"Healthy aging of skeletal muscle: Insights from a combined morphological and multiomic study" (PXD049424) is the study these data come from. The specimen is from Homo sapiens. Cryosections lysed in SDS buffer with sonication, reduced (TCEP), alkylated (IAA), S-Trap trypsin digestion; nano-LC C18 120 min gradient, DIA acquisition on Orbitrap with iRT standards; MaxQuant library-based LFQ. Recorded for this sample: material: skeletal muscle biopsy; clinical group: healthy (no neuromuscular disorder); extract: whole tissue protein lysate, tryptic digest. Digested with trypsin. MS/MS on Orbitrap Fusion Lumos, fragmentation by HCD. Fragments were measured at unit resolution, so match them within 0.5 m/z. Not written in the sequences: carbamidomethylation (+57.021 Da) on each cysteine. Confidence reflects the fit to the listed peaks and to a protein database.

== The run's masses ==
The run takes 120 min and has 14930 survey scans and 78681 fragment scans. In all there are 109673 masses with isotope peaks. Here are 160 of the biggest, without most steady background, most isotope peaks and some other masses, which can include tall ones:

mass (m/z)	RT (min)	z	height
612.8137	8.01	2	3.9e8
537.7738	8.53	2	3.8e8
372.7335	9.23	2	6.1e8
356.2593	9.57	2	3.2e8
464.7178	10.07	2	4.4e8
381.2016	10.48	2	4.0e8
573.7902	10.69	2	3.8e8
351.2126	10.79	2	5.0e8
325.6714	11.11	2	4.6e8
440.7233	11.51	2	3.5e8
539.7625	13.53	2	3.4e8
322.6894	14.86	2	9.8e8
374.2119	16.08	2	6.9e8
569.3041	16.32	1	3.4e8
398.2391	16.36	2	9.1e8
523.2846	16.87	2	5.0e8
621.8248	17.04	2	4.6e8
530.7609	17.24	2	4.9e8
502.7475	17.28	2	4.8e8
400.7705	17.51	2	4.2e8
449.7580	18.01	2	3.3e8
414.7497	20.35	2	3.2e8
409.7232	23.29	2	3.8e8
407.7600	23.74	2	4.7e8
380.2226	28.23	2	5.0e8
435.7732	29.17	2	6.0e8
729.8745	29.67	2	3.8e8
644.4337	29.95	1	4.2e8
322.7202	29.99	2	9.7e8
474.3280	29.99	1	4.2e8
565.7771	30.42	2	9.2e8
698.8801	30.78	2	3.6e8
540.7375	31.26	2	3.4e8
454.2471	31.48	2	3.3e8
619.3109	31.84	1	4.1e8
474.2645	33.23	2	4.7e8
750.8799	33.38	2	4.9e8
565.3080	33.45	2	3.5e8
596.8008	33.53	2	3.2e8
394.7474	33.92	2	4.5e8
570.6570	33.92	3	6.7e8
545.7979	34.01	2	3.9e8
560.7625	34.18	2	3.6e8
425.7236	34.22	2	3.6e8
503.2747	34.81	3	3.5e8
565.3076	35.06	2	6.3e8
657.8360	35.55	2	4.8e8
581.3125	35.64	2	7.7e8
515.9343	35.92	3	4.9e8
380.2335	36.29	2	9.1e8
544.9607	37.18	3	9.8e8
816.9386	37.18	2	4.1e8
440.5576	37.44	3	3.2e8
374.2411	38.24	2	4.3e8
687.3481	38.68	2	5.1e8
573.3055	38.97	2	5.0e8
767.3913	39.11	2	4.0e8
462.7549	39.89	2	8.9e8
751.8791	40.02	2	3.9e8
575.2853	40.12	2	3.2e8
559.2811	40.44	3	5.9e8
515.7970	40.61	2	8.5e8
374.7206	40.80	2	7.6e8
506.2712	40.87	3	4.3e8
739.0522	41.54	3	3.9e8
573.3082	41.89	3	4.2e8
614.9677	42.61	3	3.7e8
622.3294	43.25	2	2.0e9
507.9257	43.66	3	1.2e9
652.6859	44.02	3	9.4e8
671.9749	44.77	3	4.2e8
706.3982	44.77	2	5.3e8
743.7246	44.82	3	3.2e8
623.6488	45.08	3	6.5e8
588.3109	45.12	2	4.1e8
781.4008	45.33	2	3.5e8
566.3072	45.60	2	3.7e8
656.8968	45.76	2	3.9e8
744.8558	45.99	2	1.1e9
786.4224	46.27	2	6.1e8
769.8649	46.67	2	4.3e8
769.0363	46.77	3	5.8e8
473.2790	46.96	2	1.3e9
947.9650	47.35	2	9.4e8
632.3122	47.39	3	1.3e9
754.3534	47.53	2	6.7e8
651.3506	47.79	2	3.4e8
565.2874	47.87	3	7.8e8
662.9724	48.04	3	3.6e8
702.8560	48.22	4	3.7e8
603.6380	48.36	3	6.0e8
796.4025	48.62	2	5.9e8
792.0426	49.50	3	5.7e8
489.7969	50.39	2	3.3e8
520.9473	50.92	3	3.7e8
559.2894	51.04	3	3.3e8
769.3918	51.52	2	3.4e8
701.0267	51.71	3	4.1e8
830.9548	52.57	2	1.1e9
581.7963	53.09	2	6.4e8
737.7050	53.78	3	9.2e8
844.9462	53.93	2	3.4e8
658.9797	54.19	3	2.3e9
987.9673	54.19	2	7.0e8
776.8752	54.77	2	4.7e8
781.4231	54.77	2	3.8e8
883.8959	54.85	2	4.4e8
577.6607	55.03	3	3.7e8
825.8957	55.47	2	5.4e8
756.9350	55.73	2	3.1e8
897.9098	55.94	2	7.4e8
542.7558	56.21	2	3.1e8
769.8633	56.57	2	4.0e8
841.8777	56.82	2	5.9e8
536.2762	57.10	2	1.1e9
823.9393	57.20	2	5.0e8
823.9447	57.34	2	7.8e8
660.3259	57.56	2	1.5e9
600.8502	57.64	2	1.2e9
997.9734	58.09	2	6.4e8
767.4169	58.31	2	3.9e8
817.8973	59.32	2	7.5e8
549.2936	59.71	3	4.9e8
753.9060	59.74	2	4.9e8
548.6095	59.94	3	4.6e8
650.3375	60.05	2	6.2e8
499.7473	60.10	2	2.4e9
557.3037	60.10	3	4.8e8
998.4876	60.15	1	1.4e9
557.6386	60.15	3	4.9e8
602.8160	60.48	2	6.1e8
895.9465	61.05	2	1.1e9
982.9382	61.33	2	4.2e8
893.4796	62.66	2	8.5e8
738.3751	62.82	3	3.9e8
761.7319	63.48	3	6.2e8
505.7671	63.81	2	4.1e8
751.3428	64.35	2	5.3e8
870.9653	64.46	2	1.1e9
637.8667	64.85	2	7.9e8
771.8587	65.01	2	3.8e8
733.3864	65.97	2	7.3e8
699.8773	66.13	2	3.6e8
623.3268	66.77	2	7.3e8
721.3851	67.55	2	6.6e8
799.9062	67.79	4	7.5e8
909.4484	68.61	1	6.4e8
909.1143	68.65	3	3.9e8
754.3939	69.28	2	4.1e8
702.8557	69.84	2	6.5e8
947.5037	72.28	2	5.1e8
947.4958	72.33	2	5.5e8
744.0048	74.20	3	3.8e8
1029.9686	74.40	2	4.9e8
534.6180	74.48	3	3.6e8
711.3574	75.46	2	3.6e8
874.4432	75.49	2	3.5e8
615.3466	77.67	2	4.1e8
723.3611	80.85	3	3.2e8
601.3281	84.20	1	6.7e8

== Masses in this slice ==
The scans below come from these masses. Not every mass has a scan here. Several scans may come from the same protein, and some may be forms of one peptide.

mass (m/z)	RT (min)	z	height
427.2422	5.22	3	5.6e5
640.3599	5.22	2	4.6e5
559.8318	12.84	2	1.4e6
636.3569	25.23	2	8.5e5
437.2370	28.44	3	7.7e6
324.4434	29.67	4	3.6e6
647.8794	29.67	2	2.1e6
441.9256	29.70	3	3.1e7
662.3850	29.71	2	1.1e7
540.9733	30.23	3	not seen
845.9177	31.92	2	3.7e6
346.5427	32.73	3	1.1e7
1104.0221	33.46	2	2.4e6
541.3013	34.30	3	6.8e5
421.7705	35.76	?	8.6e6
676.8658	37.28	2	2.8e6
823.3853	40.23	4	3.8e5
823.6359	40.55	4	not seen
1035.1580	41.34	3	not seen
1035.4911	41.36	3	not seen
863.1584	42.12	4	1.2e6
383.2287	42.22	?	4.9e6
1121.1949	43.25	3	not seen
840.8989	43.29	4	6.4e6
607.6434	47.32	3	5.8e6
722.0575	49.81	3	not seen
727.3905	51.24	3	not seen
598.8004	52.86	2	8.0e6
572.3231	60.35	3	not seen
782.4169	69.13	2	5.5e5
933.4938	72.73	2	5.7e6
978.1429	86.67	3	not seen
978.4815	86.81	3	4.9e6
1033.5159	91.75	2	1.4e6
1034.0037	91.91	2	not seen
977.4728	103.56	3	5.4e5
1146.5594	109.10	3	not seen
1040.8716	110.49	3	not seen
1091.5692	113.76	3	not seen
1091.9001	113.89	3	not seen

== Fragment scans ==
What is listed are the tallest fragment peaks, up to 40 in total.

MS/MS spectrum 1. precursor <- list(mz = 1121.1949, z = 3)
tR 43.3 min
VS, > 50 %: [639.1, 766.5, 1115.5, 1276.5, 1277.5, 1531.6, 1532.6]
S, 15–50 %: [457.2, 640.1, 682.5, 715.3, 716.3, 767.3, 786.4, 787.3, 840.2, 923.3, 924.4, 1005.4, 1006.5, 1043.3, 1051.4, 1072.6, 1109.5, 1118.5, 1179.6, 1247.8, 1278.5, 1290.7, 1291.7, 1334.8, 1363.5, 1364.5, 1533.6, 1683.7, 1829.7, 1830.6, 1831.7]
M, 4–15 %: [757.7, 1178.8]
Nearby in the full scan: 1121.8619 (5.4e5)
What each peak is: -
What it could be: not identified

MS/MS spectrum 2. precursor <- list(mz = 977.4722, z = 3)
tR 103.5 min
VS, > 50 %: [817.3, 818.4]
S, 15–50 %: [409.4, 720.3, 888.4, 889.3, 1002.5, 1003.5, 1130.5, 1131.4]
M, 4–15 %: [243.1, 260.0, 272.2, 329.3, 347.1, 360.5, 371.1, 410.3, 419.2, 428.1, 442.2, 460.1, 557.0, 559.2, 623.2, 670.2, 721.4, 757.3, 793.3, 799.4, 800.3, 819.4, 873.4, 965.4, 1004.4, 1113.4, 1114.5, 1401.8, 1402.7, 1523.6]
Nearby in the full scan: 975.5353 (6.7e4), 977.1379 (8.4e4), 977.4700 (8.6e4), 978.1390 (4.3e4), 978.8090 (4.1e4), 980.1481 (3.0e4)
What each peak is:
ion	m/z
y2 +PR	272.2
y3 +F	419.2
y5 +GF	623.2
y6 +P	720.3
y6²⁺	360.5
y7 +P	817.3
y7²⁺	409.4
y8 +A	888.4
y9 +N	1002.5
y10 +Q	1130.5
b2 +MQ	260.0
b3 +S	347.1
b4 +L	460.1
b5 +V	559.2
b7 +QW	873.4
b13	1523.6
y7-H2O	799.4
y7-NH3	800.3
b2-NH3	243.1
b4-H2O	442.2
b6-NH3	670.2
y7 13C	818.4
What it could be:
- MQSLVQWGLDSYDYLQNAPPGFFPR picked at isotope +1 (highly likely, 85%)
- none of these (less likely, 15%)
Protein: MICOS complex subunit MIC26 (APOO, Q9BUR5)

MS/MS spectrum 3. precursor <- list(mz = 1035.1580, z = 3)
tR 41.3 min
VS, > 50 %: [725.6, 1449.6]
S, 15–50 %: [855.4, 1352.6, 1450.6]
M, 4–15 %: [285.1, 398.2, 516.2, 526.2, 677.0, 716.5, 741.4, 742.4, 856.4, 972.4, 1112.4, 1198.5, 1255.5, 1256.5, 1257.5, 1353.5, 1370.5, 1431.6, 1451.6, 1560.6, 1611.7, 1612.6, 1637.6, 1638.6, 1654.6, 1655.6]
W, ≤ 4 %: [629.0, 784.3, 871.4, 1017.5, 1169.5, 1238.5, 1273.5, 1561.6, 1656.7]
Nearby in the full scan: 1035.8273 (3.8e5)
What each peak is:
ion	m/z
y7	784.3
y8 +S	871.4
y9 +T	972.4
y11 +PE	1198.5
y12 +G	1255.5
y13 +P	1352.6
y13²⁺	677.0
y14 +P	1449.6
y14²⁺	725.6
b2 +HF	285.1
b3 +I	398.2
b4 +Q	526.2
b6 +SQ	741.4
b7 +N	855.4
b9 +PC	1112.4
b10 +G	1169.5
b14	1654.6
y14-H2O	1431.6
y14-H2O²⁺	716.5
y15-NH3	1560.6
b14-NH3	1637.6
b7 13C	856.4
y14 13C	1450.6
y15-NH3 13C	1561.6
b14-NH3 13C	1638.6
b14 13C	1655.6
What it could be:
- HFIQSQNPCGSR[Deamidated]LQPPGPETSSFSSQTK (more likely than not, 75%)
- HFIQSQNPCGSRLQ[Deamidated]PPGPETSSFSSQTK (less likely, 10%)
- none of these (less likely, 15%)
Protein: Myotilin (MYOT, Q9UBF9)

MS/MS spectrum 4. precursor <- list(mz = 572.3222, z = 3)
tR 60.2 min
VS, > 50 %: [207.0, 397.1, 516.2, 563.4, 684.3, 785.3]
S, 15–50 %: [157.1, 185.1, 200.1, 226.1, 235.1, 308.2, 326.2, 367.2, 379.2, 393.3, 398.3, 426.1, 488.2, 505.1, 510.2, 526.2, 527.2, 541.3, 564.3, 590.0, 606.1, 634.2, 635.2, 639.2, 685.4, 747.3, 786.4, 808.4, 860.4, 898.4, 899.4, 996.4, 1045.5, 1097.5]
What each peak is:
ion	m/z
y3 +HLK	397.1
y4 +E	526.2
y6 +GT	684.3
y7 +T	785.3
y7²⁺	393.3
y8 +I	898.4
y10³⁺ +AQ[Deamidated]	367.2
y11²⁺ +L	606.1
b2 +SF	235.1
b9²⁺	516.2
y3-H2O	379.2
y9-H2O²⁺	505.1
a2	207.0
y6 13C	685.4
y7 13C	786.4
What it could be:
- SFRILAQ[Deamidated]ITGTEHLK (more likely than not, 75%)
- SFRILAQITGTEHLK picked at isotope +1 (less likely, 15%)
Protein: Isoform 3 of PDZ and LIM domain protein 5 (PDLIM5, Q96HC4-3) (or a close relative)

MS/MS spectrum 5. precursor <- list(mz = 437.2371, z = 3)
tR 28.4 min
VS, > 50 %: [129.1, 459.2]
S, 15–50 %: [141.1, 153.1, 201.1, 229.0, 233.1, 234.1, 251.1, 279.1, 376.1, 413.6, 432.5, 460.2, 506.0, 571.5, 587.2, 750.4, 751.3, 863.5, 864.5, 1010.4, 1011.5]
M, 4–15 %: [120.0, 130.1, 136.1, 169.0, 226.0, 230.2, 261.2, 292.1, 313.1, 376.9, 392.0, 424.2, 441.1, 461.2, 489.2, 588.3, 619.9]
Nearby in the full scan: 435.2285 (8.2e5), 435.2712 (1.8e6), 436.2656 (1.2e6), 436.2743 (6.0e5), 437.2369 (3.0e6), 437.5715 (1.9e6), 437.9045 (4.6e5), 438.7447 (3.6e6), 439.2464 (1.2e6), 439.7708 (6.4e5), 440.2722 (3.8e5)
What each peak is:
ion	m/z
y2 +SK	234.1
y4 +PQ	459.2
y5 +K	587.2
y6 +Y	750.4
y6²⁺	376.1
y6³⁺	251.1
y7 +I	863.5
y7²⁺	432.5
y8 +F	1010.4
y8²⁺	506.0
y9²⁺ +M	571.5
y10²⁺ +P	619.9
y10³⁺	413.6
b2 +AP	169.0
y1-H2O	129.1
y4-H2O	441.1
y7-NH3²⁺	424.2
a2	141.1
imm. F	120.0
imm. Y	136.1
y4 13C	460.2
y5 13C	588.3
y6 13C	751.3
y7 13C	864.5
What it could be:
- APMFIYKPQSK (almost certain, 99%)
Protein: Myotilin (MYOT, Q9UBF9)

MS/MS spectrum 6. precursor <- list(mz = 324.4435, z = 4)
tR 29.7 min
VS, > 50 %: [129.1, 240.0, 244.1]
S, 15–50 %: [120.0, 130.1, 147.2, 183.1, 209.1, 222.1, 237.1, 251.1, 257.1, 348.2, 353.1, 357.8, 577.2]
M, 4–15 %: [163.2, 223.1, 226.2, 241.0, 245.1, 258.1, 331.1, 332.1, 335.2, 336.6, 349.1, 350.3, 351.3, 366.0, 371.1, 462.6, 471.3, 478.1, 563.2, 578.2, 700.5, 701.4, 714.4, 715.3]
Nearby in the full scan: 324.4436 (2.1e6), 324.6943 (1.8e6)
What each peak is:
ion	m/z
y1 +K	147.2
y2 +P	244.1
y3 +S	331.1
y4 +F	478.1
y5 +V	577.2
y6 +H	714.4
y6²⁺	357.8
y8²⁺ +PL	462.6
b3 +EKI	371.1
y1-H2O	129.1
b3-H2O	353.1
imm. F	120.0
y5 13C	578.2
What it could be:
- EKIPLHVFSPK (almost certain, 99%)
Protein: Isoform 3 of PDZ and LIM domain protein 5 (PDLIM5, Q96HC4-3) (or a close relative)

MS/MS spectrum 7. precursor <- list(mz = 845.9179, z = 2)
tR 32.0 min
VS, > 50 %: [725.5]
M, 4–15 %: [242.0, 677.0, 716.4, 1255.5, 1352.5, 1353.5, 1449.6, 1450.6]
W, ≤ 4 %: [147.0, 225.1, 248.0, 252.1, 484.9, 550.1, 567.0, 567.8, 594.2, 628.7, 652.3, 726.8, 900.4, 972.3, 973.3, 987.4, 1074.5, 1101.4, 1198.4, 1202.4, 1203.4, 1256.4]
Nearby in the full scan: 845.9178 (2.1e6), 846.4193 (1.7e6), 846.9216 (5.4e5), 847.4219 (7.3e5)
What each peak is:
ion	m/z
y1 +K	147.0
y2 +T	248.0
y5 +SSQ	550.1
y9	972.3
y12 +GPE	1255.5
y13 +P	1352.5
y13²⁺	677.0
y14 +P	1449.6
y14²⁺	725.5
b2 +LQ	242.0
y14-H2O²⁺	716.4
b2-NH3	225.1
y12 13C	1256.4
y13 13C	1353.5
y14 13C	1450.6
What it could be:
- LQPPGPETSSFSSQTK (almost certain, 99%)
Protein: Myotilin (MYOT, Q9UBF9)

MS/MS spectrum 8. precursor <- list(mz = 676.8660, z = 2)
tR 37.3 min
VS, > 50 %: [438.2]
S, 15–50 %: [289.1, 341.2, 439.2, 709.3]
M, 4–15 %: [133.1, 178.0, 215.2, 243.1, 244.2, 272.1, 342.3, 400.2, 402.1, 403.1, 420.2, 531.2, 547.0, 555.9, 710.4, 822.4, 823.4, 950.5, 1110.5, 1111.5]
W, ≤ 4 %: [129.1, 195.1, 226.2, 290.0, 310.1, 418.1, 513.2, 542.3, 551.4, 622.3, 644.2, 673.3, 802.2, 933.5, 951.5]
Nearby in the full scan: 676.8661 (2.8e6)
What each peak is:
ion	m/z
y2 +PK	244.2
y3 +P	341.2
y4 +P	438.2
y5 +I	551.4
y6 +A	622.3
y7 +S	709.3
y8 +I	822.4
y9 +Q	950.5
y10 +C	1110.5
y10²⁺	555.9
b2 +LE	243.1
b3 +C	403.1
b4 +Q	531.2
b5 +I	644.2
b7 +SA	802.2
y1-H2O	129.1
y4-H2O	420.2
y9-NH3	933.5
b4-H2O	513.2
a2	215.2
y4 13C	439.2
y7 13C	710.4
y8 13C	823.4
y9 13C	951.5
y10 13C	1111.5
What it could be:
- LECQISAIPPPK (almost certain, 99%)
Protein: Myotilin (MYOT, Q9UBF9)

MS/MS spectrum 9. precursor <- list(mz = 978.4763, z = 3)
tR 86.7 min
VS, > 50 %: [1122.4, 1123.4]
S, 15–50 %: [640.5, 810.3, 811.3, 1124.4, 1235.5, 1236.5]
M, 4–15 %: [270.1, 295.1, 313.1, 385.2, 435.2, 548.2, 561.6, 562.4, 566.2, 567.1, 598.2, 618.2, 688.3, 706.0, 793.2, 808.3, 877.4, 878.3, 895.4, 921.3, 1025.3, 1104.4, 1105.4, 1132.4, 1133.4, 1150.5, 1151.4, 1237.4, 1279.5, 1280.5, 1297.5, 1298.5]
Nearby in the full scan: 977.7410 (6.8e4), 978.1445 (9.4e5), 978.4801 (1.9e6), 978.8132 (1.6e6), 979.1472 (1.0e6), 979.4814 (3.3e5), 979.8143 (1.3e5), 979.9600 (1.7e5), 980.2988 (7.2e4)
What each peak is:
ion	m/z
y4	435.2
y5 +Y	598.2
y7 +PD	810.3
y9 +SQ	1025.3
y10 +P	1122.4
y10²⁺	561.6
y11 +L	1235.5
y11²⁺	618.2
b5	566.2
b7 +NQ	808.3
b8 +S	895.4
b11 +PAS	1150.5
b12 +F	1297.5
b13²⁺ +L	706.0
y7-NH3	793.2
y8-NH3	921.3
y10-H2O	1104.4
y10-NH3	1105.4
b4-H2O	385.2
b5-H2O	548.2
b8-H2O	877.4
b8-NH3	878.3
b11-H2O	1132.4
b12-H2O	1279.5
y7 13C	811.3
y10 13C	1123.4
b11 13C	1151.4
y11 13C	1236.5
b12 13C	1298.5
What it could be:
- VTTTYNQSPASFLSSILPSQPDYNSSK picked at isotope +1 (more likely than not, 75%)
- none of these (less likely, 25%)
Protein: Myotilin (MYOT, Q9UBF9), if the peptide is right

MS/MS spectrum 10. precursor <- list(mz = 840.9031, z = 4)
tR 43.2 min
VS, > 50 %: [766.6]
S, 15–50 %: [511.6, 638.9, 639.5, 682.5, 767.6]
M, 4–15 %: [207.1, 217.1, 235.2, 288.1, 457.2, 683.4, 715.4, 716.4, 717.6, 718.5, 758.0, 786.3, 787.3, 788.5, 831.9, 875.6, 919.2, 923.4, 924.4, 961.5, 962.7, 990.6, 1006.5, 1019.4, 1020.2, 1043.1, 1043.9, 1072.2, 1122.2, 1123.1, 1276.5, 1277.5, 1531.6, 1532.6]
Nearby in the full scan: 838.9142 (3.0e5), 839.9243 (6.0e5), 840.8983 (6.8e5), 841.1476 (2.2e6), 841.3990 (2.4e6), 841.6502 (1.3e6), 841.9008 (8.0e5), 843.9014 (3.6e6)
What each peak is:
ion	m/z
y4	457.2
y7 +GSN	715.4
y8 +A	786.3
y9 +H	923.4
y12 +PKQ	1276.5
y12²⁺	638.9
y13²⁺ +S	682.5
y15 +PA	1531.6
y15²⁺	766.6
y17²⁺ +AF	875.6
y18²⁺ +S	919.2
y19²⁺ +S	962.7
y22²⁺ +TMS	1122.2
y30³⁺	1019.4
b2 +FS	235.2
b31³⁺	1020.2
b2-H2O	217.1
b3-H2O	288.1
b20-H2O²⁺	990.6
a2	207.1
b21²⁺ or y31³⁺	1043.1
y7 13C	716.4
y8 13C	787.3
y9 13C	924.4
y12 13C	1277.5
y15 13C	1532.6
What it could be:
- FSASSTLSSHITMSSSAFPASPKQHAGSNPGQR (almost certain, 99%)
Protein: Myotilin (MYOT, Q9UBF9)

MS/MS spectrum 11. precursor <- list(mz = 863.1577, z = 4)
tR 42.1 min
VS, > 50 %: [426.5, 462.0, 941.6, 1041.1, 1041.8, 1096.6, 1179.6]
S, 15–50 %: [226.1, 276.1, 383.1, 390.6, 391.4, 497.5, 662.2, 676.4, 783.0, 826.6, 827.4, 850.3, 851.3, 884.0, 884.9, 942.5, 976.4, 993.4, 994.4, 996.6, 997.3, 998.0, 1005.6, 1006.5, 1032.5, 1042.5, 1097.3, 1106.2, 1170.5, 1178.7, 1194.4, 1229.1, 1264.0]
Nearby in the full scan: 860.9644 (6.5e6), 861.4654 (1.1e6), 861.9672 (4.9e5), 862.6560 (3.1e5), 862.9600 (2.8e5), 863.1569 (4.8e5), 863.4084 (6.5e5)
What each peak is:
ion	m/z
y3 +HAR	383.1
y7	850.3
y14²⁺	783.0
y15²⁺ +S	826.6
y16²⁺ +D	884.0
y17²⁺ +D	941.6
y18²⁺ +Q	1005.6
y19²⁺ +A	1041.1
y21²⁺ +FQ	1178.7
y23²⁺ +AV	1264.0
b7²⁺	390.6
b8 +A	851.3
b8²⁺	426.5
b9²⁺ +A	462.0
b10 +A	993.4
b10²⁺	497.5
y18-H2O²⁺	996.6
b10-NH3	976.4
What it could be:
- RLLGPQN[Deamidated]AAAVFQAQDDSGAQDSQQHNSEHAR picked at isotope +2 (about even, 55%)
- RLLGPQ[Deamidated]NAAAVFQAQDDSGAQDSQQHNSEHAR picked at isotope +2 (less likely, 20%)
- none of these (less likely, 25%)
Protein: Myotilin (MYOT, Q9UBF9), if the peptide is right

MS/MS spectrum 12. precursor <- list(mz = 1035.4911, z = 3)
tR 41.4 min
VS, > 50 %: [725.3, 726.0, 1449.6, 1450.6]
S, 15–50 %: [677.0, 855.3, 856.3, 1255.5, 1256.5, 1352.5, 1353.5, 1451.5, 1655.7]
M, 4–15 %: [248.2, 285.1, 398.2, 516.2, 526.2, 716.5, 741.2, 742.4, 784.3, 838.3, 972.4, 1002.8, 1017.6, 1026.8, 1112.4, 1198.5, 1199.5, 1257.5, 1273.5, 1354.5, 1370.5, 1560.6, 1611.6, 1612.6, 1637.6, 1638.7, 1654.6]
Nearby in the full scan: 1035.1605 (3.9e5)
What each peak is:
ion	m/z
y2 +TK	248.2
y7	784.3
y9 +TS	972.4
y11 +PE	1198.5
y12 +G	1255.5
y13 +P	1352.5
y13²⁺	677.0
y14 +P	1449.6
y14²⁺	725.3
b2 +HF	285.1
b3 +I	398.2
b4 +Q	526.2
b6 +SQ	741.2
b14	1654.6
y15-NH3	1560.6
b7-H2O	838.3
y11 13C	1199.5
y12 13C	1256.5
y14 13C	1450.6
b14 13C	1655.7
What it could be:
- HFIQSQN[Deamidated]PCGSRLQPPGPETSSFSSQTK picked at isotope +1 (about even, 45%)
- HFIQSQNPCGSRLQ[Deamidated]PPGPETSSFSSQTK picked at isotope +1 (less likely, 20%)
- HFIQSQ[Deamidated]NPCGSRLQPPGPETSSFSSQTK picked at isotope +1 (less likely, 20%)
- none of these (less likely, 15%)
Protein: Myotilin (MYOT, Q9UBF9)

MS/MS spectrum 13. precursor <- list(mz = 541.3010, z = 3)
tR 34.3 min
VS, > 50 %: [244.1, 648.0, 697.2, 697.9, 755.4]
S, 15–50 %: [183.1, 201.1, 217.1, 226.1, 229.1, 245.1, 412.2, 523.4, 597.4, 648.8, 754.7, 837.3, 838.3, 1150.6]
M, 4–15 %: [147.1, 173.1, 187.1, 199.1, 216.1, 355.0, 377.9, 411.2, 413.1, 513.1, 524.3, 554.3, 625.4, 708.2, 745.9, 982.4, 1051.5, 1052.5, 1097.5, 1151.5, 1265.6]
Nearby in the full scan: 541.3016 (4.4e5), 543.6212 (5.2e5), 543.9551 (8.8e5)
What each peak is:
ion	m/z
y1 +K	147.1
y2 +P	244.1
y4 +PA	412.2
y11²⁺	597.4
y12²⁺ +T	648.0
y13²⁺ +V	697.2
y14²⁺ +D	754.7
b2 +LD	229.1
b10	1097.5
y2-H2O	226.1
y14-H2O²⁺	745.9
b4-H2O	411.2
a2	201.1
y4 13C	413.1
What it could be:
- LDVTARPNQ[Deamidated]TLPAPK (highly likely, 85%)
- LDVTARPN[Deamidated]QTLPAPK (less likely, 10%)
Protein: Myotilin (MYOT, Q9UBF9)

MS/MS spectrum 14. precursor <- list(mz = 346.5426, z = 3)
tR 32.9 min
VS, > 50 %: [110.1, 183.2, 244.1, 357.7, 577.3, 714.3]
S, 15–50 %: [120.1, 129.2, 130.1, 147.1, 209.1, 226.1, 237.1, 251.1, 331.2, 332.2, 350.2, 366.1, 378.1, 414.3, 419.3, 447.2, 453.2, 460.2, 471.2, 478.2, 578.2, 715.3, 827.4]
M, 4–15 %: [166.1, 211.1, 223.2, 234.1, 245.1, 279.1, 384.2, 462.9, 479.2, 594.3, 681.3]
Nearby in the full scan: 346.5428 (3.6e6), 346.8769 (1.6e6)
Against scan 6, this peptide measures about 257.14 Da lighter. Shared peaks include that scan's y1, y2, y3, y4, y5, y6, y6²⁺ and y8²⁺.
What each peak is:
ion	m/z
y1 +K	147.1
y2 +P	244.1
y3 +S	331.2
y3²⁺	166.1
y4 +F	478.2
y5 +V	577.3
y6 +H	714.3
y6²⁺	357.7
y7 +L	827.4
y7²⁺	414.3
y8²⁺ +P	462.9
b2 +IP	211.1
y2-H2O	226.1
a2	183.2
imm. H	110.1
imm. F	120.1
y4 13C	479.2
y5 13C	578.2
y6 13C	715.3
What it could be:
- IPLHVFSPK (almost certain, 99%)
Protein: Isoform 3 of PDZ and LIM domain protein 5 (PDLIM5, Q96HC4-3) (or a close relative)

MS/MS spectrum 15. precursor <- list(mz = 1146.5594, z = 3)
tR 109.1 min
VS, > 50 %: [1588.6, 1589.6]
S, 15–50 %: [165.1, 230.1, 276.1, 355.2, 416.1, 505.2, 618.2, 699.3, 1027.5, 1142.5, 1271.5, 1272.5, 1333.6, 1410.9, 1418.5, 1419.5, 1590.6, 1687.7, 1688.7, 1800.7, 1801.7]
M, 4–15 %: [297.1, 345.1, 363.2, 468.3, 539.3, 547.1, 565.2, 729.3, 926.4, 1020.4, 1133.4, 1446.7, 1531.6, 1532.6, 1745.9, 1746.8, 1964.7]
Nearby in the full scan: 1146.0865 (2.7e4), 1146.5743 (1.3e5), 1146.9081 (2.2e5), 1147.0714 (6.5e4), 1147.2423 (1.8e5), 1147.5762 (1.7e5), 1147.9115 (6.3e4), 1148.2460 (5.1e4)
What each peak is:
ion	m/z
y2 +TR	276.1
y15	1688.7
b11	1027.5
b29²⁺	1531.6
b13-H2O	1271.5
a3	230.1
b13-H2O 13C	1272.5
What it could be:
- ISGNLDSPEGGFDAIM[Oxidation]QVAVCGSLIGWRN[Deamidated]VTR picked at isotope +1 (less likely, 20%)
- ISGN[Deamidated]LDSPEGGFDAIM[Oxidation]QVAVCGSLIGWRNVTR picked at isotope +1 (less likely, 15%)
- ISGNLDSPEGGFDAIM[Oxidation]QVAVCGSLIGWRNVTR picked at isotope +2 (less likely, 10%)
- ISGNLDSPEGGFDAIM[Oxidation]Q[Deamidated]VAVCGSLIGWRNVTR picked at isotope +1 (less likely, 10%)
- none of these (about even, 45%)
Protein: Integrin beta-1 (ITGB1, P05556), if the peptide is right

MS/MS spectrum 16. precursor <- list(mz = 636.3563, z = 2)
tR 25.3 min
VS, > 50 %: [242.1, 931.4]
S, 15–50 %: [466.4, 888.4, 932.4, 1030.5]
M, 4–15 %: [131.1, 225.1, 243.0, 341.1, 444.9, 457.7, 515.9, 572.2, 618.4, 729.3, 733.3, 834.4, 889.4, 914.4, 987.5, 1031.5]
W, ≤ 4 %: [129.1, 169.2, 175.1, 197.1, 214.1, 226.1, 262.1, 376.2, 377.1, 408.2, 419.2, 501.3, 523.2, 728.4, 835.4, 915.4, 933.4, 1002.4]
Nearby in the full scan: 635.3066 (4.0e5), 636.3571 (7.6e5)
What each peak is:
ion	m/z
y1 +R	175.1
y2 +S	262.1
y3 +R[Deamidated]	419.2
y6 +SQV	733.3
y7 +T	834.4
y8 +P	931.4
y8²⁺	466.4
y9 +V	1030.5
y9²⁺	515.9
b2 +LQ	242.1
b3 +V	341.1
y4-NH3	501.3
y8-NH3	914.4
b2-NH3	225.1
a2	214.1
y8-NH3 13C	915.4
y8 13C	932.4
y9 13C	1031.5
What it could be:
- LQVPTSQVR[Deamidated]SR (highly likely, 90%)
Protein: Myotilin (MYOT, Q9UBF9)

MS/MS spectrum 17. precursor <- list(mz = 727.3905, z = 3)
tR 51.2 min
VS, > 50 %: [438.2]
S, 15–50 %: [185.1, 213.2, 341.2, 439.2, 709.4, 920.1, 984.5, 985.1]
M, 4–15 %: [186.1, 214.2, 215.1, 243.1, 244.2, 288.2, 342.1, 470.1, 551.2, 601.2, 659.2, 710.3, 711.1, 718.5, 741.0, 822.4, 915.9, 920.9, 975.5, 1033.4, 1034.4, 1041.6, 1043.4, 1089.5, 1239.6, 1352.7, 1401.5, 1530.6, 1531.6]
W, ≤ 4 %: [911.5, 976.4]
Against scan 8, this peptide measures about 827.43 Da heavier. Shared peaks include scan 8's y2, y3, y4, y5, y7 and y8.
What each peak is:
ion	m/z
y2 +PK	244.2
y3 +P	341.2
y4 +P	438.2
y5 +I	551.2
y7 +SA	709.4
y8 +I	822.4
y11 +ECQ	1239.6
y12 +L	1352.7
y13²⁺ +K	741.0
y17²⁺	920.1
y18²⁺ +E	984.5
b2 +VL	213.2
b6	601.2
y18-H2O²⁺	975.5
a2	185.1
y4 13C	439.2
y7 13C	710.3
What it could be:
- VLEGDSVKLECQISAIPPPK (almost certain, 99%)
Protein: Myotilin (MYOT, Q9UBF9)

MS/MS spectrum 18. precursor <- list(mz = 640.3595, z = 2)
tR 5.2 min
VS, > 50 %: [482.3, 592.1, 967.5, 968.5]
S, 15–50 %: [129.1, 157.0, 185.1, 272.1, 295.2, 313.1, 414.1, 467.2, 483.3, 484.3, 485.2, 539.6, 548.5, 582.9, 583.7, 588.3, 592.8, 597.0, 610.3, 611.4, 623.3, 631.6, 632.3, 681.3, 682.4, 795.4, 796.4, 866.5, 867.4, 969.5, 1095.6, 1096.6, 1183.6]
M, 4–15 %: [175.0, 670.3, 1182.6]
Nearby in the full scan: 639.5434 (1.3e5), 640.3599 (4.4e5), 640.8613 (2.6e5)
What each peak is:
ion	m/z
y1 +R	175.0
y2 +P	272.1
y4 +PI	482.3
y5 +K	610.3
y6 +A	681.3
y7 +N	795.4
y8 +A	866.5
y9 +T	967.5
y10 +Q	1095.6
y10²⁺	548.5
y11 +S	1182.6
y11²⁺	592.1
b2 +PS	185.1
b3 +Q	313.1
b4 +T	414.1
b5 +A	485.2
b7 +NA	670.3
y11-H2O²⁺	582.9
b3-H2O	295.2
b5-H2O	467.2
a2 or y1-H2O	157.0
precursor-H2O²⁺	631.6
precursor-NH3²⁺	632.3
What it could be:
- PSQTANAKPIPR (almost certain, 99%)
Protein: Myotilin (MYOT, Q9UBF9)

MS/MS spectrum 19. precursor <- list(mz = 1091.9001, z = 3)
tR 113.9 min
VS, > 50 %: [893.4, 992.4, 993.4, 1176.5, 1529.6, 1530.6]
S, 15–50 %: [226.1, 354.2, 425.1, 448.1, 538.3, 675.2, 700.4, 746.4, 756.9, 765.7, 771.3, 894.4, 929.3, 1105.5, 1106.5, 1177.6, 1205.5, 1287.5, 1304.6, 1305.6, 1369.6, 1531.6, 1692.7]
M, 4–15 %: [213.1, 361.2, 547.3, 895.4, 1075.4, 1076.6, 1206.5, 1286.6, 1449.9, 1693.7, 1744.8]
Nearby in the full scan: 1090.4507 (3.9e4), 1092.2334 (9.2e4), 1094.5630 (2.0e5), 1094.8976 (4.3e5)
What each peak is:
ion	m/z
y3 +GER	361.2
y4 +S	448.1
y5 +V	547.3
y6 +Q	675.2
y7 +A	746.4
y8 +F	893.4
y9 +V	992.4
y10 +I	1105.5
y11 +A	1176.5
y14 +PQQ	1529.6
y14²⁺	765.7
y15 +Y	1692.7
y28²⁺	1530.6
b2 +LV	213.1
b10²⁺	538.3
b10 or b20-H2O²⁺	1075.4
b13-H2O or y12-H2O	1286.6
y12-NH3 or b13-NH3	1287.5
y12 or b13	1304.6
y8 13C	894.4
y9 13C	993.4
y10 13C	1106.5
y11 13C	1177.6
y15 13C	1693.7
What it could be:
- LVYPPGFMGLAASLYYPQQAIVFAQVSGER picked at isotope +1 (highly likely, 85%)
- none of these (less likely, 15%)
Protein: MICOS complex subunit MIC26 (APOO, Q9BUR5)

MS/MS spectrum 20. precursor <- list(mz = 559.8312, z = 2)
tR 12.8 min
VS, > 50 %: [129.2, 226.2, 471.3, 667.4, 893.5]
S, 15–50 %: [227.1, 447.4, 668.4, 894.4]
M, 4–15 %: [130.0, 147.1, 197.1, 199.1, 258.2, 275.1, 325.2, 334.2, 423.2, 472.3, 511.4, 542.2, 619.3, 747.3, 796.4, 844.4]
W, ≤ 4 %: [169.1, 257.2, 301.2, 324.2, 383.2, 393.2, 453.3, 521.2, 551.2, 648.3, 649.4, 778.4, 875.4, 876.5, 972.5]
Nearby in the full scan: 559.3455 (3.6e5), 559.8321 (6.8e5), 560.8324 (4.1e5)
What each peak is:
ion	m/z
y1 +K	147.1
y2 +Q	275.1
y4 +PV	471.3
y6 +PV	667.4
y6²⁺	334.2
y7 +E	796.4
y8 +P	893.5
y8²⁺	447.4
y9²⁺ +K	511.4
b2 +PK	226.2
b6	648.3
b8 +PV	844.4
b8²⁺	423.2
b9 +Q	972.5
y2-H2O	257.2
y2-NH3	258.2
y4-H2O	453.3
y7-H2O	778.4
y8-H2O	875.4
a5	521.2
y1-H2O or y2-H2O²⁺	129.2
y4 13C	472.3
y6 13C	668.4
y8 13C	894.4
What it could be:
- PKPEPVPVQK (almost certain, 99%)
Protein: Isoform 3 of PDZ and LIM domain protein 5 (PDLIM5, Q96HC4-3) (or a close relative)

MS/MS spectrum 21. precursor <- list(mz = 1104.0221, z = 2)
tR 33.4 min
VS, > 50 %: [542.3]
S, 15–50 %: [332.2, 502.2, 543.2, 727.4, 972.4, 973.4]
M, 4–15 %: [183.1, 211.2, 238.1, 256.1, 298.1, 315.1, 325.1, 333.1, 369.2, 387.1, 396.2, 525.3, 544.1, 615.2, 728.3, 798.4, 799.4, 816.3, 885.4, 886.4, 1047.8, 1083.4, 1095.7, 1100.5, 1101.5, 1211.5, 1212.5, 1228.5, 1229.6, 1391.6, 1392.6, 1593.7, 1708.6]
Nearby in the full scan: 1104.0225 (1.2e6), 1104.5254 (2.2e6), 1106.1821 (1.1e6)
What each peak is:
ion	m/z
y3 +NAK	332.2
y5 +PI	542.3
y7 +GQ	727.4
y8 +A	798.4
y9 +S	885.4
y10 +S	972.4
y11 +Q	1100.5
y12 +Q	1228.5
y20²⁺	1047.8
b2 +IP	211.2
b3 +S	298.1
b4 +A	369.2
b6 +MD	615.2
b8 +SN	816.3
y3-NH3	315.1
y5-NH3	525.3
y11-NH3	1083.4
y12-NH3	1211.5
b13-NH3	1392.6
a2	183.1
y13 or b13-H2O	1391.6
precursor-NH3²⁺	1095.7
y5 13C	543.2
y9 13C	886.4
y10 13C	973.4
What it could be:
- IPSAMDSNYQQSSAGQPINAK (almost certain, 99%)
Protein: Myotilin (MYOT, Q9UBF9)

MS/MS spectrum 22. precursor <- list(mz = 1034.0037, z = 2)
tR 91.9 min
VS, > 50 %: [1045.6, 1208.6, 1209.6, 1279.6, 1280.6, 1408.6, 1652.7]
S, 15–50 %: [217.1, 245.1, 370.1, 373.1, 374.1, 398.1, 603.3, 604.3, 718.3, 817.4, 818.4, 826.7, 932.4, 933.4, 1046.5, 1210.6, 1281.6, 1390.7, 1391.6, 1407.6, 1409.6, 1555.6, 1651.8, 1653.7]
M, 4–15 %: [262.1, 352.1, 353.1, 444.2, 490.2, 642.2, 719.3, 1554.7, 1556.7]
What each peak is:
ion	m/z
y4	490.2
y5 +L	603.3
y6 +D	718.3
y7 +V	817.4
y8 +D	932.4
y9 +L	1045.6
y10 +Y	1208.6
y11 +A	1279.6
y12 +Q[Deamidated]	1408.6
y13 +F	1555.6
y14 +P	1652.7
y14²⁺	826.7
y12-H2O	1390.7
b5-NH3	398.1
b7-NH3	642.2
y5 13C	604.3
y8 13C	933.4
y9 13C	1046.5
y12 13C	1409.6
y13 13C	1556.7
y14 13C	1653.7
What it could be:
- GDGANPFQ[Deamidated]AYLDVDLTLTR (about even, 50%)
- GDGAN[Deamidated]PFQAYLDVDLTLTR (less likely, 35%)
- none of these (less likely, 15%)
Protein: Reticulon-2 (RTN2, O75298)

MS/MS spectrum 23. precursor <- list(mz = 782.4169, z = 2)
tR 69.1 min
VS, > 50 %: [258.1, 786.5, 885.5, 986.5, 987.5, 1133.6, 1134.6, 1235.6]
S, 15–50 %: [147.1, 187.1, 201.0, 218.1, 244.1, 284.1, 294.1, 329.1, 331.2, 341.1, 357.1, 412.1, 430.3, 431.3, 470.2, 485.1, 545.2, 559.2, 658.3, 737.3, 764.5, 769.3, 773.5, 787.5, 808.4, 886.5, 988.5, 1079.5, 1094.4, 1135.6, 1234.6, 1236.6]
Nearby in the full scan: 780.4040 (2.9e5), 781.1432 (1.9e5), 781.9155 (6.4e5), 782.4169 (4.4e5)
What each peak is:
ion	m/z
y1 +K	147.1
y2 +A	218.1
y3 +L	331.2
y4 +V	430.3
y5 +D	545.2
y6 +L	658.3
y7 +Q[Deamidated]	787.5
y8 +V	886.5
y9 +T	987.5
y10 +F	1134.6
y11 +T	1235.6
b3 +AGE	258.1
b4 +A	329.1
y7-H2O	769.3
b5-H2O	412.1
b6-H2O	559.2
precursor-H2O²⁺	773.5
y9 13C	988.5
y10 13C	1135.6
y11 13C	1236.6
What it could be:
- AGEATFTVQ[Deamidated]LDVLAK (more likely than not, 80%)
- AGEATFTVQLDVLAK picked at isotope +1 (less likely, 5%)
- none of these (less likely, 15%)
Protein: Myotilin (MYOT, Q9UBF9)

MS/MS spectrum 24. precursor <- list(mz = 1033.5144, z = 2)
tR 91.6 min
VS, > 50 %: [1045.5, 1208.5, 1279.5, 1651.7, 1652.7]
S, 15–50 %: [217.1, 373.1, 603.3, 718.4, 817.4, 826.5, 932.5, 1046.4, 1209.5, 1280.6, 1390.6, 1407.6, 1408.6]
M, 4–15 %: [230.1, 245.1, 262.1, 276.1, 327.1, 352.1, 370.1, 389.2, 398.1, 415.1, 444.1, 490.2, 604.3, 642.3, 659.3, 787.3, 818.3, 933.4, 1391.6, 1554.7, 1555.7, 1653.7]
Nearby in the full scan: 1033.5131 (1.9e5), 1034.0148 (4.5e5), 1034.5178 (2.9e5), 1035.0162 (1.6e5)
What each peak is:
ion	m/z
y2 +TR	276.1
y3 +L	389.2
y4 +T	490.2
y5 +L	603.3
y6 +D	718.4
y7 +V	817.4
y8 +D	932.5
y9 +L	1045.5
y10 +Y	1208.5
y11 +A	1279.5
y12 +Q	1407.6
y13 +F	1554.7
y14 +P	1651.7
y14²⁺	826.5
b3 +GDG	230.1
b5 +AN	415.1
b7 +PF	659.3
b8 +Q	787.3
y12-NH3	1390.6
b5-NH3	398.1
b7-NH3	642.3
y5 13C	604.3
y7 13C	818.3
y8 13C	933.4
y9 13C	1046.4
y10 13C	1209.5
y11 13C	1280.6
y12-NH3 13C	1391.6
y12 13C	1408.6
y13 13C	1555.7
y14 13C	1652.7
What it could be:
- GDGANPFQAYLDVDLTLTR (almost certain, 99%)
Protein: Reticulon-2 (RTN2, O75298)

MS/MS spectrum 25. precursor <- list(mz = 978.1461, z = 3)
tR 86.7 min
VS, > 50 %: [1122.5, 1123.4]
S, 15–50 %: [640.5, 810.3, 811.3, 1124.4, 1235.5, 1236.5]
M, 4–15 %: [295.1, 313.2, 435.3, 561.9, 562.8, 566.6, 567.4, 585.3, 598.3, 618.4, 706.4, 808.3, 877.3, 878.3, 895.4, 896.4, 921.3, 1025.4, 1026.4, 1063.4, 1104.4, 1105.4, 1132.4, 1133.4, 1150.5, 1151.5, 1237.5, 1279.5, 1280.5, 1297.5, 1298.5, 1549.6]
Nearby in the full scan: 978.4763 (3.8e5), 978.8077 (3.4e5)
What each peak is:
ion	m/z
y4	435.3
y5 +Y	598.3
y7 +PD	810.3
y9 +SQ	1025.4
y10 +P	1122.5
y10²⁺	561.9
y11 +L	1235.5
y11²⁺	618.4
b7	808.3
b8 +S	895.4
b10 +PA	1063.4
b11 +S	1150.5
b12 +F	1297.5
y8-NH3	921.3
y10-H2O	1104.4
y10-NH3	1105.4
b8-H2O	877.3
b8-NH3	878.3
b11-H2O	1132.4
b12-H2O	1279.5
b12-NH3	1280.5
y7 13C	811.3
b8 13C	896.4
y9 13C	1026.4
y10 13C	1123.4
b11 13C	1151.5
y11 13C	1236.5
b12 13C	1298.5
What it could be:
- VTTTYNQSPASFLSSILPSQPDYNSSK (highly likely, 90%)
Protein: Myotilin (MYOT, Q9UBF9)

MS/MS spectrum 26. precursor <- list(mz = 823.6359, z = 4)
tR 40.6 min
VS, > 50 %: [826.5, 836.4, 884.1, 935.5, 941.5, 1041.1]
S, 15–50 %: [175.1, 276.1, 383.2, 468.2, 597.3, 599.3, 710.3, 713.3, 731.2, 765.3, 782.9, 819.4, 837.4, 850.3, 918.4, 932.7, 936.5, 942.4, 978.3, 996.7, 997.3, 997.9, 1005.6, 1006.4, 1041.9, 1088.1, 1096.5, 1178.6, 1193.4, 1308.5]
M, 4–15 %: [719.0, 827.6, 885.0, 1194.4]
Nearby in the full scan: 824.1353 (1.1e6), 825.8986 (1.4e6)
What each peak is:
ion	m/z
y1 +R	175.1
y3 +HA	383.2
y5 +SE	599.3
y6 +N	713.3
y7 +H	850.3
y8 +Q	978.3
y10 +SQ	1193.4
y10²⁺	597.3
y11 +D	1308.5
y12²⁺ +Q	719.0
y14²⁺ +GA	782.9
y15²⁺ +S	826.5
y16²⁺ +D	884.1
y17²⁺ +D	941.5
y18²⁺ +Q	1005.6
y19²⁺ +A	1041.1
y21²⁺ +FQ	1178.6
b8	765.3
b9 +A	836.4
b10 +V	935.5
b10²⁺	468.2
b10-NH3	918.4
b9-NH3 or y22³⁺	819.4
b9 13C	837.4
b10 13C	936.5
y10 13C	1194.4
What it could be:
- LLGPQNAAAVFQAQDDSGAQDSQQHNSEHAR picked at isotope +1 (highly likely, 90%)
Protein: Myotilin (MYOT, Q9UBF9)

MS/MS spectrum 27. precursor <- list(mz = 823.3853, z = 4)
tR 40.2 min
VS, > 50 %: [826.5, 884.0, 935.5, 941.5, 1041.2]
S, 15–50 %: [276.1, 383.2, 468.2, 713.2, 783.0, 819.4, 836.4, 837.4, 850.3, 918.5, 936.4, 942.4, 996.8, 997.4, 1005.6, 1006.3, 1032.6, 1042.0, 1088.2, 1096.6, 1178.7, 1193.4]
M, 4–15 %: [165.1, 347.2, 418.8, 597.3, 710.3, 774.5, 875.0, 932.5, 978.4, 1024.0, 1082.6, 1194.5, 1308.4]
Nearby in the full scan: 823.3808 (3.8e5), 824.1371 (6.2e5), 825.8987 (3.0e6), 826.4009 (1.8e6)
What each peak is:
ion	m/z
y3 +HAR	383.2
y6 +NSE	713.2
y7 +H	850.3
y8 +Q	978.4
y10 +SQ	1193.4
y10²⁺	597.3
y11 +D	1308.4
y14²⁺ +GAQ	783.0
y15²⁺ +S	826.5
y16²⁺ +D	884.0
y17²⁺ +D	941.5
y18²⁺ +Q	1005.6
y19²⁺ +A	1041.2
y21²⁺ +FQ	1178.7
b9	836.4
b9²⁺	418.8
b10 +V	935.5
b10²⁺	468.2
b11 +F	1082.6
y16-H2O²⁺	875.0
y17-H2O²⁺	932.5
b10-NH3	918.5
b9 13C	837.4
b10 13C	936.4
y10 13C	1194.5
What it could be:
- LLGPQNAAAVFQAQDDSGAQDSQQHNSEHAR (almost certain, 99%)
Protein: Myotilin (MYOT, Q9UBF9)

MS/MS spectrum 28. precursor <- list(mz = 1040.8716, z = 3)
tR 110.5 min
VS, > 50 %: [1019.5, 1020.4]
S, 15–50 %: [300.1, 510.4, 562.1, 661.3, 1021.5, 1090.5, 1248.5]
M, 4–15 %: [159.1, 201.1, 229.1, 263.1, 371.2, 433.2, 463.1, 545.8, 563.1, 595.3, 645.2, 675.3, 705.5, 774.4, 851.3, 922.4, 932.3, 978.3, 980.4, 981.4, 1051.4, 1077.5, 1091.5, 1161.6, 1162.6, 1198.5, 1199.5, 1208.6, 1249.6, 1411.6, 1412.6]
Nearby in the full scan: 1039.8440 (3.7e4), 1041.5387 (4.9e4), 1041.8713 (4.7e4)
What each peak is:
ion	m/z
y5	595.3
y8 +GAQ	851.3
y9 +A	922.4
y10 +P	1019.5
y10²⁺	510.4
y11 +A	1090.5
y11²⁺	545.8
y12 +A	1161.6
y13 +S	1248.5
y14 +Y	1411.6
b2 +VE	229.1
b3 +A	300.1
b5 +VY	562.1
b6 +V	661.3
b7 +L	774.4
b9 +GT	932.3
b11 +YL	1208.6
b17²⁺	980.4
b19²⁺ +AA	1051.4
b10-H2O	1077.5
a2	201.1
a4	371.2
imm. W	159.1
b5 13C	563.1
y10 13C	1020.4
y11 13C	1091.5
y12 13C	1162.6
y13 13C	1249.6
y14 13C	1412.6
What it could be:
- VEAVYVLGTYLWTDVYSAAPAGAQTFSLK (almost certain, 99%)
Protein: Protein-arginine deiminase type-2 (PADI2, Q9Y2J8)

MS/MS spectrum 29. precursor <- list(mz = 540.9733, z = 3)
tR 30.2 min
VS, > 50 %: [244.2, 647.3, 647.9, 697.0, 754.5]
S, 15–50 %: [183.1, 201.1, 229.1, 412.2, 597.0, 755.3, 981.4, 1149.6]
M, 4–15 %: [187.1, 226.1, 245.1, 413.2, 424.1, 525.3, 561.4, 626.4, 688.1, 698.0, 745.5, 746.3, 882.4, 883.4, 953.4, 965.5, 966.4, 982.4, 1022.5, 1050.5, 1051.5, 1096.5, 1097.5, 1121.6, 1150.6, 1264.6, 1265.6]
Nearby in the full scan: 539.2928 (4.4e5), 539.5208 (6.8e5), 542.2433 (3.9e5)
Against scan 13, this peptide measures about 0.98 Da lighter. Shared peaks include scan 13's b2, y2, y4, y11²⁺ and y13²⁺.
What each peak is:
ion	m/z
y2 +PK	244.2
y4 +PA	412.2
y5 +L	525.3
y6 +T	626.4
y9 +PNQ	965.5
y10 +R	1121.6
y10²⁺	561.4
y11²⁺ +A	597.0
y12²⁺ +T	647.3
y13²⁺ +V	697.0
b2 +LD	229.1
b10	1096.5
y2-H2O	226.1
y13-H2O²⁺	688.1
y14-H2O²⁺	745.5
a2	201.1
y14²⁺ or y7	754.5
y4 13C	413.2
b10 13C	1097.5
What it could be:
- LDVTARPNQTLPAPK (almost certain, 99%)
Protein: Myotilin (MYOT, Q9UBF9)

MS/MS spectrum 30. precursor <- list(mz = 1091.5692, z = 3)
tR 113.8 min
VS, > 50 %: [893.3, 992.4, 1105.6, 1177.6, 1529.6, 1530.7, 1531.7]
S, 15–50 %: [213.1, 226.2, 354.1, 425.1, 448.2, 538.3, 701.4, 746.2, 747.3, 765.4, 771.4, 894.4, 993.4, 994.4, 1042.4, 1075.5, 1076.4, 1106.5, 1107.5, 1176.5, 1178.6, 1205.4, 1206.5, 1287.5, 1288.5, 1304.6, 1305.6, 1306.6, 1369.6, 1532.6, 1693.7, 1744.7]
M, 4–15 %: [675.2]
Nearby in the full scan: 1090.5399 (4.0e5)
What each peak is:
ion	m/z
y4	448.2
y6 +QV	675.2
y7 +A	746.2
y8 +F	893.3
y9 +V	992.4
y10 +I	1105.6
y11 +A	1176.5
y12 +Q	1304.6
y14 +PQ	1529.6
y14²⁺	765.4
y28²⁺	1530.7
b2 +LV	213.1
b10	1075.5
b10²⁺	538.3
y12-NH3 or b13-NH3	1287.5
y7 13C	747.3
y8 13C	894.4
y9 13C	993.4
y10 13C	1106.5
What it could be:
- LVYPPGFMGLAASLYYPQQAIVFAQVSGER (highly likely, 90%)
Protein: MICOS complex subunit MIC26 (APOO, Q9BUR5)

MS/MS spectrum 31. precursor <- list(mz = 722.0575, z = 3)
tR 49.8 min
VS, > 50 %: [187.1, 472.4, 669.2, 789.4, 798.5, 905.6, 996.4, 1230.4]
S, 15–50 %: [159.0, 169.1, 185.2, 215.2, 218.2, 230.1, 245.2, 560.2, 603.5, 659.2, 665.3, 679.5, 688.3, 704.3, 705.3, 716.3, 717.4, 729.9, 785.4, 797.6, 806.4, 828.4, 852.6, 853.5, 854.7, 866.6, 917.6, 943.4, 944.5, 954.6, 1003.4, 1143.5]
What each peak is:
ion	m/z
y2 +AK	218.2
y4²⁺ +QI	230.1
y6 +AE	659.2
y7 +F	806.4
y8 +H	943.4
y8²⁺	472.4
y14²⁺	797.6
y17²⁺ +VTL	954.6
y18²⁺ +P	1003.4
y18³⁺	669.2
b2 +TG	159.0
b13²⁺	679.5
b16²⁺ +FAE	852.6
y19³⁺ or b7-H2O	688.3
y8 13C	944.5
What it could be:
- TGPVTLHTQTAIHFAEQIAK picked at isotope +1 (more likely than not, 65%)
- TGPVTLHTQ[Deamidated]TAIHFAEQIAK (less likely, 20%)
- none of these (less likely, 15%)
Protein: RNA 3'-terminal phosphate cyclase (RTCA, O00442)

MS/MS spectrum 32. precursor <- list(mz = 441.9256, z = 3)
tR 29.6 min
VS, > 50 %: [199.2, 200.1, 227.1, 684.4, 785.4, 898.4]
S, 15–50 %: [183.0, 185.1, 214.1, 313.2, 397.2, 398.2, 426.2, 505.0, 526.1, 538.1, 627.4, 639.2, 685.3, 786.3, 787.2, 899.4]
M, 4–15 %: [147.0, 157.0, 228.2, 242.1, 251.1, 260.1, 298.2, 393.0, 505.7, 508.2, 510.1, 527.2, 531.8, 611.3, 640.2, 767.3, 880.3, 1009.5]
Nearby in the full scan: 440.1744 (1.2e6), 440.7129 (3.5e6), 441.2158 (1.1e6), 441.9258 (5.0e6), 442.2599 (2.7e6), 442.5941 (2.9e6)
What each peak is:
ion	m/z
y1 +K	147.0
y2 +L	260.1
y3 +H	397.2
y4 +E	526.1
y5 +T	627.4
y6 +G	684.4
y7 +T	785.4
y7²⁺	393.0
y8 +I	898.4
b2 +IL	227.1
b3 +A	298.2
b4 +Q	426.2
y2-H2O	242.1
y4-H2O	508.2
y7-H2O	767.3
y9-NH3	1009.5
y3²⁺ or a2	199.2
y4 13C	527.2
y6 13C	685.3
y7 13C	786.3
y8 13C	899.4
What it could be:
- ILAQITGTEHLK (almost certain, 99%)
Protein: Isoform 3 of PDZ and LIM domain protein 5 (PDLIM5, Q96HC4-3) (or a close relative)

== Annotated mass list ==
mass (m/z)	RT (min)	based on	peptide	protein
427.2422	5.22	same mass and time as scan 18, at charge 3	PSQTANAKPIPR	MYOT
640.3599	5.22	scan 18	PSQTANAKPIPR	MYOT
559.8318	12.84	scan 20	PKPEPVPVQK	PDLIM5 (or a close relative)
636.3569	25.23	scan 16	LQVPTSQVR[Deamidated]SR	MYOT
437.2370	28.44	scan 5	APMFIYKPQSK	MYOT
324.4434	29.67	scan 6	EKIPLHVFSPK	PDLIM5 (or a close relative)
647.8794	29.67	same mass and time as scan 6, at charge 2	EKIPLHVFSPK	PDLIM5 (or a close relative)
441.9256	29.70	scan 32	ILAQITGTEHLK	PDLIM5 (or a close relative)
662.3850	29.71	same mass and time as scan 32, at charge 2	ILAQITGTEHLK	PDLIM5 (or a close relative)
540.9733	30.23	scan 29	LDVTARPNQTLPAPK	MYOT
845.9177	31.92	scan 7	LQPPGPETSSFSSQTK	MYOT
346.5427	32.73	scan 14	IPLHVFSPK	PDLIM5 (or a close relative)
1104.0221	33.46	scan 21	IPSAMDSNYQQSSAGQPINAK	MYOT
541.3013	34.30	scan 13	LDVTARPNQ[Deamidated]TLPAPK (site uncertain)	MYOT
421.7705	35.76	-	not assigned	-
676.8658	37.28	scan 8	LECQISAIPPPK	MYOT
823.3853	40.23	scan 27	LLGPQNAAAVFQAQDDSGAQDSQQHNSEHAR	MYOT
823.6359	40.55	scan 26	LLGPQNAAAVFQAQDDSGAQDSQQHNSEHAR picked at isotope +1	MYOT
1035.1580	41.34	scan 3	HFIQSQNPCGSR[Deamidated]LQPPGPETSSFSSQTK (site uncertain)	MYOT
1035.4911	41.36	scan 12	HFIQSQN[Deamidated]PCGSRLQPPGPETSSFSSQTK picked at isotope +1 (uncertain)	MYOT
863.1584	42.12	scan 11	RLLGPQN[Deamidated]AAAVFQAQDDSGAQDSQQHNSEHAR picked at isotope +2 (uncertain)	MYOT, if the peptide is right
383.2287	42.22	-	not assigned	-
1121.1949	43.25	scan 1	not assigned	-
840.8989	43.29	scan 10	FSASSTLSSHITMSSSAFPASPKQHAGSNPGQR	MYOT
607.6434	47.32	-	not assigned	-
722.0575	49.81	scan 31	TGPVTLHTQTAIHFAEQIAK picked at isotope +1 (uncertain)	RTCA
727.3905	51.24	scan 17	VLEGDSVKLECQISAIPPPK	MYOT
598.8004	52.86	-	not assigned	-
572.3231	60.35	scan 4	SFRILAQ[Deamidated]ITGTEHLK (uncertain)	PDLIM5 (or a close relative)
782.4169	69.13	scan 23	AGEATFTVQ[Deamidated]LDVLAK (uncertain)	MYOT
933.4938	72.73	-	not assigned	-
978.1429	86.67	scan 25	VTTTYNQSPASFLSSILPSQPDYNSSK	MYOT
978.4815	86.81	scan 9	VTTTYNQSPASFLSSILPSQPDYNSSK picked at isotope +1 (uncertain)	MYOT, if the peptide is right
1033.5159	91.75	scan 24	GDGANPFQAYLDVDLTLTR	RTN2
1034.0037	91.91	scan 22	GDGANPFQ[Deamidated]AYLDVDLTLTR (site uncertain)	RTN2
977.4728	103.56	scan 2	MQSLVQWGLDSYDYLQNAPPGFFPR picked at isotope +1	APOO
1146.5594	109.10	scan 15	ISGNLDSPEGGFDAIM[Oxidation]QVAVCGSLIGWRN[Deamidated]VTR picked at isotope +1 (only a guess)	ITGB1, if the peptide is right
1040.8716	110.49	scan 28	VEAVYVLGTYLWTDVYSAAPAGAQTFSLK	PADI2
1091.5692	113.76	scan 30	LVYPPGFMGLAASLYYPQQAIVFAQVSGER	APOO
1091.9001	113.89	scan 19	LVYPPGFMGLAASLYYPQQAIVFAQVSGER picked at isotope +1	APOO

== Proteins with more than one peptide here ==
- Scans 2, 19 and 30: 2 peptides of MICOS complex subunit MIC26 (APOO, Q9BUR5). These scans cover residues 89-113 and 136-165 of its 198 residues.
- Scans 3, 5, 7, 8, 10, 12, 13, 16, 17, 18, 21, 23, 25, 26, 27 and 29: 13 peptides of Myotilin (MYOT, Q9UBF9). These scans cover residues 9-36, 52-144, 189-230, 329-343, 348-358, 360-379 and 438-452 of its 498 residues. Scans 9 and 11 may belong here too.
- Scans 4, 6, 14, 20 and 32: 5 peptides of Isoform 3 of PDZ and LIM domain protein 5 (PDLIM5, Q96HC4-3). These scans cover residues 88-97, 159-173 and 185-195 of its 214 residues. Each could also come from a close relative.